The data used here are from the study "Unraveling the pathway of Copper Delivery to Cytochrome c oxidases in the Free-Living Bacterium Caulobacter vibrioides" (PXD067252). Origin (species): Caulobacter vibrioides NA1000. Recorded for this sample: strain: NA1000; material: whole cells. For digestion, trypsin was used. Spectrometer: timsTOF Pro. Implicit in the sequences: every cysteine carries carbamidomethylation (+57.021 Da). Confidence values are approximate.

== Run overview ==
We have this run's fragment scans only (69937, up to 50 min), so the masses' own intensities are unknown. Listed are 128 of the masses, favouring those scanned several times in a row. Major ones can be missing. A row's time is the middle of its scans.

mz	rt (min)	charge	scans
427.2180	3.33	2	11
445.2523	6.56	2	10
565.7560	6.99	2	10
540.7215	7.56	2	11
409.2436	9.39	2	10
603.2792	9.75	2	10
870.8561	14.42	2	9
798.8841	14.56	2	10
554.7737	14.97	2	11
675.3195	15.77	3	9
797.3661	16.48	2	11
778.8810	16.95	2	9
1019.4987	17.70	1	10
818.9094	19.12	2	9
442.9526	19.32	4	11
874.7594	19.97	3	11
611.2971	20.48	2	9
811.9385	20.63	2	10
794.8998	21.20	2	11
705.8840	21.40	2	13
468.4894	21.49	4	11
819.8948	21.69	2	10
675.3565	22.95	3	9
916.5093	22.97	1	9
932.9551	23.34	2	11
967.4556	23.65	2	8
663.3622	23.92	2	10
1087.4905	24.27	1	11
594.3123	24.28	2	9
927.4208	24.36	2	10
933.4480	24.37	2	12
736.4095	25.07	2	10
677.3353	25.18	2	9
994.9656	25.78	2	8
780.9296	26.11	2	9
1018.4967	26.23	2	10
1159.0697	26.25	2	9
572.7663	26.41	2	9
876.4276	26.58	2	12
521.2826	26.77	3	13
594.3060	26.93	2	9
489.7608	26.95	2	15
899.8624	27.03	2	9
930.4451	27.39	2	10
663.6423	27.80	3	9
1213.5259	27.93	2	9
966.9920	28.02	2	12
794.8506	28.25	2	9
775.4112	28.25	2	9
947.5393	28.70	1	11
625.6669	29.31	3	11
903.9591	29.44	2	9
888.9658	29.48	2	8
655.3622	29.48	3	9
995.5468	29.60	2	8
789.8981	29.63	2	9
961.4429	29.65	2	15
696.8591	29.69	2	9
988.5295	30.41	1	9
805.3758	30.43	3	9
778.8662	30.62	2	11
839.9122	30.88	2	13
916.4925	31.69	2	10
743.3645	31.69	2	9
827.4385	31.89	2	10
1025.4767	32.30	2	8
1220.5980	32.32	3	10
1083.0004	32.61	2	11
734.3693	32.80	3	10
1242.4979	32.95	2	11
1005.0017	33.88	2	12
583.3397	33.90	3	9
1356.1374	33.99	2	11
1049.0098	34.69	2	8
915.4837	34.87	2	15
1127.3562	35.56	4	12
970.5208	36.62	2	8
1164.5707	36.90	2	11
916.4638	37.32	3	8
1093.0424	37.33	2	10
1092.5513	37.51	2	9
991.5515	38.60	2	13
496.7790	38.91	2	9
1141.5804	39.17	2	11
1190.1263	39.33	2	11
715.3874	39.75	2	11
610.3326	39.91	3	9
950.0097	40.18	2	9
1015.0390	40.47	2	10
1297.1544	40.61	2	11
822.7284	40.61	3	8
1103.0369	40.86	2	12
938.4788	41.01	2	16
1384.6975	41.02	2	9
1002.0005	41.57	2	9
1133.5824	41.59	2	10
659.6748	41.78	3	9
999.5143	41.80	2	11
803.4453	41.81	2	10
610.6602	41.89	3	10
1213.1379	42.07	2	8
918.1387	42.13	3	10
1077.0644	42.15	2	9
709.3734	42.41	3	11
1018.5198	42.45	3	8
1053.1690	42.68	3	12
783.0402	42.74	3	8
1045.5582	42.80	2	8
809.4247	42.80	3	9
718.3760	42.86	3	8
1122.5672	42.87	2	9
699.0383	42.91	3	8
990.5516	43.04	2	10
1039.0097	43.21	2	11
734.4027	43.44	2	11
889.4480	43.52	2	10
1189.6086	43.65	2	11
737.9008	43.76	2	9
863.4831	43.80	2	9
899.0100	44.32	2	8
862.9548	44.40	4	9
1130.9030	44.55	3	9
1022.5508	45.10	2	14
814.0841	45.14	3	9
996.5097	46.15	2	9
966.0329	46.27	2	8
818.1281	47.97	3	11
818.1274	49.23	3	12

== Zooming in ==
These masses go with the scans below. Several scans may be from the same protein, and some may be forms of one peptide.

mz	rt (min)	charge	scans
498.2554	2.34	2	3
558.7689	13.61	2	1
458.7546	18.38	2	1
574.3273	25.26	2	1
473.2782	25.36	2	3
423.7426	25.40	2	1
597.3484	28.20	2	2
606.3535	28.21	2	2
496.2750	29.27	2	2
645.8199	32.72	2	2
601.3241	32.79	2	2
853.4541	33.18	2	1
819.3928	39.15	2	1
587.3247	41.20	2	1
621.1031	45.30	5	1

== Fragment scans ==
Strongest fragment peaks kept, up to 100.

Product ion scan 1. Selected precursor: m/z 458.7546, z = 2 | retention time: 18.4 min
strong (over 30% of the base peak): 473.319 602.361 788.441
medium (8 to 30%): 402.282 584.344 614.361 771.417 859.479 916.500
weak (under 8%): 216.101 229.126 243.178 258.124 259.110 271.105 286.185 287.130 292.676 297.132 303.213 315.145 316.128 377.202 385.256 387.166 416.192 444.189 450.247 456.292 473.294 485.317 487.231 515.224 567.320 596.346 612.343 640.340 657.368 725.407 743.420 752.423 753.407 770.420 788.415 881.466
Annotation: 303.213 is y2 +KR, 402.282 is y3 +V, 473.319 is y4 +A, 602.361 is y5 +E, 788.441 is y6 +W, 859.479 is y7 +A, 315.145 is b3 +GAW, 444.189 is b4 +E, 515.224 is b5 +A, 286.185 is y2-NH3, 385.256 is y3-NH3, 456.292 is y4-NH3, 292.676 is y5-H2O^2, 771.417 is y6-NH3, 297.132 is b3-H2O, 416.192 is a4, 487.231 is a5, 916.500 is precursor, 258.124 is internal AW, 316.128 is internal WE, 387.166 is internal AWE
Match: GAWEAVKR (prob. 0.99)
Source protein: NAD-specific glutamate dehydrogenase GdhZ (gdhZ, A0A0H3C571)

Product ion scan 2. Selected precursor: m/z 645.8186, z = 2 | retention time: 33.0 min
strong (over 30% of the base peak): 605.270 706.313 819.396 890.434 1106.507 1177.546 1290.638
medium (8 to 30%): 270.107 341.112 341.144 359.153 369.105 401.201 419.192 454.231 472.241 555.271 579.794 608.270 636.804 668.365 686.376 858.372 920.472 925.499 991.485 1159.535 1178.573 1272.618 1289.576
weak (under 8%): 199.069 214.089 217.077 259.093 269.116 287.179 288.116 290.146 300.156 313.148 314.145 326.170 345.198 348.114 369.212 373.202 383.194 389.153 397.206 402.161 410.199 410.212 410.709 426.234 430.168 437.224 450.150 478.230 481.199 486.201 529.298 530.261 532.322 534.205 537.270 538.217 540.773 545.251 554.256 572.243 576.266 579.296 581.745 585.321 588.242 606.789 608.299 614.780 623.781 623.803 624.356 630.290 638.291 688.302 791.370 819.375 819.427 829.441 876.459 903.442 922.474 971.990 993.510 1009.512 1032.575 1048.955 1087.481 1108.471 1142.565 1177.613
Annotation: 290.146 is y2 +DR, 419.192 is y3 +E, 605.270 is y4 +W, 706.313 is y5 +T, 819.396 is y6 +L, 410.199 is y6^2, 890.434 is y7 +A, 991.485 is y8 +T, 1106.507 is y9 +D, 1177.546 is y10 +A, 300.156 is b3 +IAD, 401.201 is b4 +T, 472.241 is b5 +A, 585.321 is b6 +L, 686.376 is b7 +T, 402.161 is y3-NH3, 588.242 is y4-NH3, 688.302 is y5-H2O, 545.251 is y9-NH3^2, 1159.535 is y10-H2O, 383.194 is b4-H2O, 454.231 is b5-H2O, 668.365 is b7-H2O, 636.804 is precursor-H2O^2, 1290.638 is precursor, 359.153 is internal ADTA, 530.261 is internal LTWE
Match: IADTALTWEDR (prob. 0.99)
Source protein: NAD-specific glutamate dehydrogenase GdhZ (gdhZ, A0A0H3C571)

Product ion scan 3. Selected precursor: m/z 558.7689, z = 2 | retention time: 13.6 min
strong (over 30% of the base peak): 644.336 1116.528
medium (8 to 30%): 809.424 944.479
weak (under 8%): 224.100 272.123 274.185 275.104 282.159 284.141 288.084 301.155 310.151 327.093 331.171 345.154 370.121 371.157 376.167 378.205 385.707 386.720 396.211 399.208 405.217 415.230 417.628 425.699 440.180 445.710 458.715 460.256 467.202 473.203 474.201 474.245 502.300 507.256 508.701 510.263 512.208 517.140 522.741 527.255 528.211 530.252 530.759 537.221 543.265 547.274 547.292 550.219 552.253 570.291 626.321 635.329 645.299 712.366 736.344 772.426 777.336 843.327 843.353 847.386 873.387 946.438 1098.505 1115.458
Annotation: 274.185 is y2 +VR, 460.256 is y4 +GE, 547.292 is y5 +S, 644.336 is y6 +P, 772.426 is y7 +K, 386.720 is y7^2, 415.230 is y8^2 +G, 944.479 is y9 +D, 530.252 is y10^2 +D, 288.084 is b3 +GDD, 473.203 is b5 +GK, 843.353 is b9, 626.321 is y6-H2O, 378.205 is y7-NH3^2, 327.093 is b4-H2O, 1116.528 is precursor, 371.157 is internal PSGE
Match: GDDGKPSGEVR (prob. 0.99)
Source protein: NAD-specific glutamate dehydrogenase GdhZ (gdhZ, A0A0H3C571)

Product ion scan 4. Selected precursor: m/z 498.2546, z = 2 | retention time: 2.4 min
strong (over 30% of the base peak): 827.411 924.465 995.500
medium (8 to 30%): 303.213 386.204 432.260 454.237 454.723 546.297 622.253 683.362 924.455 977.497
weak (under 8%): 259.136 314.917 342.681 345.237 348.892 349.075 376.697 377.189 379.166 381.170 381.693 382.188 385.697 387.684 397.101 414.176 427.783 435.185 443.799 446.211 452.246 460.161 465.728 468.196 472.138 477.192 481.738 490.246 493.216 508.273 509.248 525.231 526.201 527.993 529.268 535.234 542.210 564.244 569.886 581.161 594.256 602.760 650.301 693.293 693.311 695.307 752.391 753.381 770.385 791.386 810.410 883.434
Annotation: 303.213 is y2 +KR, 432.260 is y3 +E, 546.297 is y4 +N, 683.362 is y5 +H, 770.385 is y6 +S, 385.697 is y6^2, 827.411 is y7 +G, 924.465 is y8 +P, 564.244 is b6, 693.293 is b7 +E, 529.268 is y4-NH3, 376.697 is y6-H2O^2, 377.189 is y6-NH3^2, 995.500 is precursor, 493.216 is internal PGSHN, 509.248 is internal HNEK, 622.253 is internal PGSHNE
Match: APGSHNEKR (prob. 0.99)
Source protein: NAD-specific glutamate dehydrogenase GdhZ (gdhZ, A0A0H3C571)

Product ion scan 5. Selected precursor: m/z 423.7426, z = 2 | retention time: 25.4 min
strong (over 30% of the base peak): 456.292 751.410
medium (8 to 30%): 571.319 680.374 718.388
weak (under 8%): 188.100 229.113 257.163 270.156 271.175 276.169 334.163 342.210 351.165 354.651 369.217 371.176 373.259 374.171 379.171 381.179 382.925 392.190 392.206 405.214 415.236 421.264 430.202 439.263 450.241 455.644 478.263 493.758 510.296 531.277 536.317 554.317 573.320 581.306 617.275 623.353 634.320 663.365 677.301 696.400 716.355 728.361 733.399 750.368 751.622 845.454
Annotation: 456.292 is y4, 571.319 is y5 +D, 718.388 is y6 +F, 276.169 is b2 +KF, 271.175 is y2-NH3, 342.210 is y3-NH3, 439.263 is y4-NH3, 374.171 is b3-NH3, 415.236 is precursor-NH3^2
Match: KFDPAIR (prob. 0.80) / something else (prob. 0.20)
Source protein: NAD-specific glutamate dehydrogenase GdhZ (gdhZ, A0A0H3C571), if the peptide is right

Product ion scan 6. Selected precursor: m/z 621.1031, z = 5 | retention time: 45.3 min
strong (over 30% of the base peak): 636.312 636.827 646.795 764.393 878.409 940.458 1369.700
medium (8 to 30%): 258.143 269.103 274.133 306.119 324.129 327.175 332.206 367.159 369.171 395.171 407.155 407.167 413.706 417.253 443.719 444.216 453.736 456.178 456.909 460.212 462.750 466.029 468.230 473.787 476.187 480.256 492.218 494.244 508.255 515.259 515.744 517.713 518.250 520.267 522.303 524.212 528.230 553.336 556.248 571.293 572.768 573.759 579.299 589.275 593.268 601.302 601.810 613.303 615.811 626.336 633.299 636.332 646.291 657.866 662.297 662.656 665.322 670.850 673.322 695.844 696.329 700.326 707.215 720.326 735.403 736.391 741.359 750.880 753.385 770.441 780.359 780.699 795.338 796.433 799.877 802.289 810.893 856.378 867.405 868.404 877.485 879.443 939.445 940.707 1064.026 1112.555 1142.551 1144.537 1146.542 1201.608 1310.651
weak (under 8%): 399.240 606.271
Annotation: 518.250 is y4, 665.322 is y5 +F, 764.393 is y6 +V, 877.485 is y7 +I, 636.332 is y11^2, 456.909 is y12^3 +P, 799.877 is y14^2 +DD, 696.329 is y18^3, 1112.555 is y19^2 +H, 407.167 is b4, 593.268 is b6 +SV, 878.409 is b8 +WV, 1144.537 is b10 +HE, 572.768 is b10^2, 646.291 is b11^2 +F, 695.844 is b12^2 +V, 867.405 is b15^2 +LDD, 476.187 is b5-H2O, 306.119 is internal GEH-H2O, 324.129 is internal GEH, 395.171 is internal AGEH, 492.218 is internal PAGEH
Match: DGPHSVWVHEFVLDDPAGEHIVFDEVR (prob. 0.99)
Source protein: NAD-specific glutamate dehydrogenase GdhZ (gdhZ, A0A0H3C571)

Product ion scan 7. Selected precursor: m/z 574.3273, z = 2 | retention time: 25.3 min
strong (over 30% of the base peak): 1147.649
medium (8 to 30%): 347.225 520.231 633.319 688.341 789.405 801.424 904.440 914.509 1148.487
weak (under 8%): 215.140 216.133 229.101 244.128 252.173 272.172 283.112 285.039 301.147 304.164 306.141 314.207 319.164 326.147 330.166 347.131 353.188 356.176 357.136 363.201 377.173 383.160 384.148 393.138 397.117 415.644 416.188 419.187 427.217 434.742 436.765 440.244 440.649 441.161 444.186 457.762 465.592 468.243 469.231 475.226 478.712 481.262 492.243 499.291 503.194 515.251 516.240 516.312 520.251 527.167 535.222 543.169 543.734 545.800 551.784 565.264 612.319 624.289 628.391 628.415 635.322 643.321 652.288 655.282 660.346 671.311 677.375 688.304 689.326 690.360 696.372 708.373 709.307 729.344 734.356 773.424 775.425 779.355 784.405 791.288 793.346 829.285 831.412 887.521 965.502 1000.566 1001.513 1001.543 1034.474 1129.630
Annotation: 347.225 is y3 +LSK, 520.251 is b4, 688.341 is b6 +PA, 801.424 is b7 +I, 914.509 is b8 +L, 457.762 is b8^2, 1001.543 is b9 +S, 216.133 is y2-H2O, 671.311 is b6-NH3, 784.405 is b7-NH3, 660.346 is a6, 773.424 is a7, 1147.649 is precursor
Match: RAYEPAILSK (prob. 0.99)
Source protein: NAD-specific glutamate dehydrogenase GdhZ (gdhZ, A0A0H3C571)
Likely interfering peptide: IEDGVLTDER/2 at m/z 573.79, with 304.164 is y2, 419.187 is y3, 633.319 is y5, 789.405 is y7, 904.440 is y8

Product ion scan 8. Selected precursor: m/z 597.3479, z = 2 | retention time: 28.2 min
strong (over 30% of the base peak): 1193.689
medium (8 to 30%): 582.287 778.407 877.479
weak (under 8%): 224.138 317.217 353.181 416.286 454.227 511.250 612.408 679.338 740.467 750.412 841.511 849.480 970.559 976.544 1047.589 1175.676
Annotation: 317.217 is y3 +VAK, 416.286 is y4 +V, 612.408 is y6 +PV, 740.467 is y8 +GA, 841.511 is y9 +T, 353.181 is b3 +QLE(-18.01), 454.227 is b4 +T, 511.250 is b5 +G, 582.287 is b6 +A, 679.338 is b7 +P, 778.407 is b8 +V, 877.479 is b9 +V, 976.544 is b10 +V, 1047.589 is b11 +A, 224.138 is b2-H2O, 750.412 is a8, 849.480 is a9, 1193.689 is precursor
Match: QLE(-18.01)TGAPVVVAK (prob. 0.35) / something else (prob. 0.65)
Source protein: NAD-specific glutamate dehydrogenase GdhZ (gdhZ, A0A0H3C571), if the peptide is right

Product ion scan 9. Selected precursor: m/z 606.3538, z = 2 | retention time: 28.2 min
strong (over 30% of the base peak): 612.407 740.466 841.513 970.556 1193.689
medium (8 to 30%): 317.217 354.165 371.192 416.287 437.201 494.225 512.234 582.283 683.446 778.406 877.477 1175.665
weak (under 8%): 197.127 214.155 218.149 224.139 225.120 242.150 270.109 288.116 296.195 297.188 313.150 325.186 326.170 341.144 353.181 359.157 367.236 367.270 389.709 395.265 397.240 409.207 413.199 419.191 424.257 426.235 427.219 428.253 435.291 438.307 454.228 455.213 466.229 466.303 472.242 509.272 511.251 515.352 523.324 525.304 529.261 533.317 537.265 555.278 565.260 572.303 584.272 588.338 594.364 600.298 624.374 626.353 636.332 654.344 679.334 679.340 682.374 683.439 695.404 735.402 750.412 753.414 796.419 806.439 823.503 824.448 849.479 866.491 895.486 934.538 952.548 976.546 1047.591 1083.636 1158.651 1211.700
Annotation: 218.149 is y2 +AK, 317.217 is y3 +V, 416.287 is y4 +V, 515.352 is y5 +V, 612.407 is y6 +P, 683.446 is y7 +A, 740.466 is y8 +G, 841.513 is y9 +T, 970.556 is y10 +E, 1083.636 is y11 +L, 242.150 is b2 +QL, 371.192 is b3 +E, 472.242 is b4 +T, 529.261 is b5 +G, 600.298 is b6 +A, 796.419 is b8 +PV, 895.486 is b9 +V, 823.503 is y9-H2O, 952.548 is y10-H2O, 533.317 is y11-H2O^2, 224.139 is b2-H2O, 225.120 is b2-NH3, 353.181 is b3-H2O, 354.165 is b3-NH3, 454.228 is b4-H2O, 455.213 is b4-NH3, 511.251 is b5-H2O, 512.234 is b5-NH3, 582.283 is b6-H2O, 679.340 is b7-H2O, 778.406 is b8-H2O, 877.477 is b9-H2O, 976.546 is b10-H2O, 1047.591 is b11-H2O, 214.155 is a2, 572.303 is a6, 1211.700 is precursor, 197.127 is internal PV, 270.109 is internal ETG-H2O, 288.116 is internal ETG, 296.195 is internal PVV, 325.186 is internal GAPV, 359.157 is internal ETGA, 367.236 is internal APVV, 395.265 is internal PVVV, 466.303 is internal PVVVA
Match: QLETGAPVVVAK (prob. 0.99)
Source protein: NAD-specific glutamate dehydrogenase GdhZ (gdhZ, A0A0H3C571)

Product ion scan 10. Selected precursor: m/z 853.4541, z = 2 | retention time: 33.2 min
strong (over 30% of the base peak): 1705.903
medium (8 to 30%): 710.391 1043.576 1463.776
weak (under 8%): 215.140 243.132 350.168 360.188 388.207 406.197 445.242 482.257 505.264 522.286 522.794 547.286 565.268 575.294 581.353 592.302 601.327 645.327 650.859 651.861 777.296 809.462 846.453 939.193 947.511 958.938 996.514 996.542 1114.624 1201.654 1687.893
Annotation: 581.353 is y5, 710.391 is y6 +E, 809.462 is y7 +V, 1043.576 is y9 +PH, 522.286 is y9^2, 1114.624 is y10 +A, 1201.654 is y11 +S, 601.327 is y11^2, 650.859 is y12^2 +V, 1463.776 is y13 +Y, 243.132 is b2 +EI, 406.197 is b3 +Y, 505.264 is b4 +V, 592.302 is b5 +S, 996.514 is b9, 645.327 is b6-H2O, 215.140 is a2, 1705.903 is precursor, 350.168 is internal YVS
Match: EIYVSAPHVEGVHLR (prob. 0.99)
Source protein: NAD-specific glutamate dehydrogenase GdhZ (gdhZ, A0A0H3C571)

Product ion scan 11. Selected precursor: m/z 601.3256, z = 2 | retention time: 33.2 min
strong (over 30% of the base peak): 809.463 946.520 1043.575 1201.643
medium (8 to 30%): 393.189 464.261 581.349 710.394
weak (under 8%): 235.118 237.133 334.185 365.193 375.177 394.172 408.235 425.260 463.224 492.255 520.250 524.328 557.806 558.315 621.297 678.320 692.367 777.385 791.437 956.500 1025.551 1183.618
Compared with scan 10, the neutral mass is about 504.26 Da lighter. Shared peaks include that scan's y5, y6, y7 and y9. Moved by the same mass: that scan's b9 to 492.255 (b5 here).
Annotation: 425.260 is y3 +HLR, 524.328 is y4 +V, 581.349 is y5 +G, 710.394 is y6 +E, 809.463 is y7 +V, 946.520 is y8 +H, 1043.575 is y9 +P, 557.806 is y10^2 +A, 393.189 is b4, 492.255 is b5 +V, 621.297 is b6 +E, 678.320 is b7 +G, 777.385 is b8 +V, 408.235 is y3-NH3, 1025.551 is y9-H2O, 375.177 is b4-H2O, 365.193 is a4, 464.261 is a5, 1201.643 is precursor, 235.118 is internal PH, 237.133 is internal HV, 334.185 is internal PHV, 520.250 is internal PHVEG
Match: SAPHVEGVHLR (prob. 0.99)
Source protein: NAD-specific glutamate dehydrogenase GdhZ (gdhZ, A0A0H3C571)

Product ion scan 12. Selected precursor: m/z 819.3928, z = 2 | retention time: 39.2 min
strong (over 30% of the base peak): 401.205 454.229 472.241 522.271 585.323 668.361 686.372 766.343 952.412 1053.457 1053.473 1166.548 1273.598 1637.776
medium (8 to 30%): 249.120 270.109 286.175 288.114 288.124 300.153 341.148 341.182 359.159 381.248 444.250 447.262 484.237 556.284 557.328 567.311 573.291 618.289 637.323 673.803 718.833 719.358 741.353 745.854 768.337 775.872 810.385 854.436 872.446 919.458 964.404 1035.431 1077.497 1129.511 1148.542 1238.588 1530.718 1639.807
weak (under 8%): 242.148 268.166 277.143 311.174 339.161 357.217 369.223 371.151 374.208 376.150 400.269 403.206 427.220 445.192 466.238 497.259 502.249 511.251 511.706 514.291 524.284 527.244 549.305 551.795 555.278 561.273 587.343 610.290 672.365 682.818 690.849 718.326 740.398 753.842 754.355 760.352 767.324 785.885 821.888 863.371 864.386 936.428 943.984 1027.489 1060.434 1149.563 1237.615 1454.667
Compared with scan 2, this peptide measures about 347.15 Da heavier. The peaks in common include that scan's b3, b4, b5, b6 and b7. Shifted by that mass: that scan's y3 to 766.343 (y6 here), y4 to 952.412 (y7 here), y5 to 1053.457 (y8 here), y6 to 1166.548 (y9 here).
Annotation: 522.271 is y4, 766.343 is y6 +ED, 952.412 is y7 +W, 1053.457 is y8 +T, 527.244 is y8^2, 1166.548 is y9 +L, 300.153 is b3 +IAD, 401.205 is b4 +T, 472.241 is b5 +A, 585.323 is b6 +L, 686.372 is b7 +T, 872.446 is b8 +W, 1148.542 is y9-H2O, 610.290 is y10-H2O^2, 718.326 is y12-H2O^2, 718.833 is y12-NH3^2, 753.842 is y13-H2O^2, 454.229 is b5-H2O, 567.311 is b6-H2O, 668.361 is b7-H2O, 854.436 is b8-H2O, 1530.718 is b13-H2O, 557.328 is a6, 810.385 is precursor-H2O^2, 1637.776 is precursor, 268.166 is internal TAL-H2O, 286.175 is internal TAL, 359.159 is internal ADTA
Match: IADTALTWEDRFEA (prob. 0.99)
Source protein: NAD-specific glutamate dehydrogenase GdhZ (gdhZ, A0A0H3C571)

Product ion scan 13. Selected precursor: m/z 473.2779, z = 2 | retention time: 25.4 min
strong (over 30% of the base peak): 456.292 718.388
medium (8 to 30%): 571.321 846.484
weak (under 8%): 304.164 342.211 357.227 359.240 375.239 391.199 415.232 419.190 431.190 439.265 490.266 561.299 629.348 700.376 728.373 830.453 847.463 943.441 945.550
Annotation: 359.240 is y3 +AIR, 456.292 is y4 +P, 571.321 is y5 +D, 718.388 is y6 +F, 846.484 is y7 +K, 375.239 is b3 +VKF, 490.266 is b4 +D, 342.211 is y3-NH3, 439.265 is y4-NH3, 700.376 is y6-H2O, 415.232 is y7-NH3^2, 357.227 is b3-H2O, 945.550 is precursor, 391.199 is internal KFD, 431.190 is internal FDPA
Match: VKFDPAIR (prob. 0.99)
Source protein: NAD-specific glutamate dehydrogenase GdhZ (gdhZ, A0A0H3C571)

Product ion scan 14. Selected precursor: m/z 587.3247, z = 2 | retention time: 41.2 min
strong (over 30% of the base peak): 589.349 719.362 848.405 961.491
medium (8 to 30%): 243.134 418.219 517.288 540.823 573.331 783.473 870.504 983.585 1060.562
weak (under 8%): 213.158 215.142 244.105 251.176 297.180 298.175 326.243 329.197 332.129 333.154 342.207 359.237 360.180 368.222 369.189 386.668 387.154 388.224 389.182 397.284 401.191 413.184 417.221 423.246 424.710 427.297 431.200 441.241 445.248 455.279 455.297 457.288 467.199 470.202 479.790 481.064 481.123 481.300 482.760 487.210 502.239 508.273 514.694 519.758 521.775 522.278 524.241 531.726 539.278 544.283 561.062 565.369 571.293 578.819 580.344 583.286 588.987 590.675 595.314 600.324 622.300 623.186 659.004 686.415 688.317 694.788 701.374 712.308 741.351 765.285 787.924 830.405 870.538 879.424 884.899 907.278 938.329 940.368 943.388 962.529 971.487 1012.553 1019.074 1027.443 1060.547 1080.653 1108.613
Annotation: 418.219 is y3 +GWR, 517.288 is y4 +V, 719.362 is y6 +MA, 360.180 is y6^2, 848.405 is y7 +E, 424.710 is y7^2, 961.491 is y8 +L, 1060.562 is y9 +V, 213.158 is b2 +IV, 326.243 is b3 +L, 455.279 is b4 +E, 401.191 is y3-NH3, 571.293 is y5-NH3, 830.405 is y7-H2O, 521.775 is y9-H2O^2, 522.278 is y9-NH3^2, 578.819 is precursor-NH3^2, 243.134 is internal LE, 332.129 is internal EMA
Match: IVLEMAVGWR (prob. 0.99)
Source protein: NAD-specific glutamate dehydrogenase GdhZ (gdhZ, A0A0H3C571)

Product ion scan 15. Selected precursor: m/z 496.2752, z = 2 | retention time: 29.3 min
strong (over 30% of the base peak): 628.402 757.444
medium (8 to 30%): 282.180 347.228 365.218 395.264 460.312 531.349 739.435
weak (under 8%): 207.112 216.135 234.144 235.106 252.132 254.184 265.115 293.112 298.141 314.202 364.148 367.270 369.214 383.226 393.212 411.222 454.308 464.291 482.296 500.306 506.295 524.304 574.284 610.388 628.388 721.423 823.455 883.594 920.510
Annotation: 234.144 is y2 +SK, 347.228 is y3 +L, 460.312 is y4 +I, 531.349 is y5 +A, 628.402 is y6 +P, 757.444 is y7 +E, 920.510 is y8 +Y, 235.106 is b2 +AY, 364.148 is b3 +E, 216.135 is y2-H2O, 610.388 is y6-H2O, 739.435 is y7-H2O, 207.112 is a2, 265.115 is internal YE-CO, 282.180 is internal PAI, 293.112 is internal YE, 298.141 is internal EPA, 395.264 is internal PAIL, 411.222 is internal EPAI, 482.296 is internal PAILS
Match: AYEPAILSK (prob. 0.99)
Source protein: NAD-specific glutamate dehydrogenase GdhZ (gdhZ, A0A0H3C571)

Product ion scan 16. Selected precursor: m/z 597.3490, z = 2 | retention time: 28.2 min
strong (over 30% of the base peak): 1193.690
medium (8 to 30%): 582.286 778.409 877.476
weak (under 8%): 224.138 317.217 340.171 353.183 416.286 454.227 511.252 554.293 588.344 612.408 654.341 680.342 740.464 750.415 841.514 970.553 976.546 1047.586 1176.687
Annotation: no assignments
Match: no reliable match

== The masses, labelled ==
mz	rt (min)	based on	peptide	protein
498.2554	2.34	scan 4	APGSHNEKR	gdhZ
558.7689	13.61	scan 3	GDDGKPSGEVR	gdhZ
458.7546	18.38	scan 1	GAWEAVKR	gdhZ
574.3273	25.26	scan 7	RAYEPAILSK	gdhZ
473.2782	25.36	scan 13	VKFDPAIR	gdhZ
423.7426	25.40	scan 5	KFDPAIR (uncertain)	gdhZ, if the peptide is right
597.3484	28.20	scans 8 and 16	QLE(-18.01)TGAPVVVAK (only a guess)	gdhZ, if the peptide is right
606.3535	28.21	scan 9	QLETGAPVVVAK	gdhZ
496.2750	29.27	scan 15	AYEPAILSK	gdhZ
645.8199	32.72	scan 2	IADTALTWEDR	gdhZ
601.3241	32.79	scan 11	SAPHVEGVHLR	gdhZ
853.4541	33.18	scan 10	EIYVSAPHVEGVHLR	gdhZ
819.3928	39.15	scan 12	IADTALTWEDRFEA	gdhZ
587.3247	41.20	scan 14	IVLEMAVGWR	gdhZ
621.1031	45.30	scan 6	DGPHSVWVHEFVLDDPAGEHIVFDEVR	gdhZ

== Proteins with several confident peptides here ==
- Scans 1, 2, 3, 4, 6, 7, 9, 10, 11, 12, 13, 14 and 15: 13 peptides of NAD-specific glutamate dehydrogenase GdhZ (gdhZ, A0A0H3C571). These scans cover residues 252-261, 266-277, 299-309, 343-351, 470-483, 591-617, 640-649, 693-700, 781-795 and 947-954 of its 1607 residues. Scans 5 and 8 may belong here too.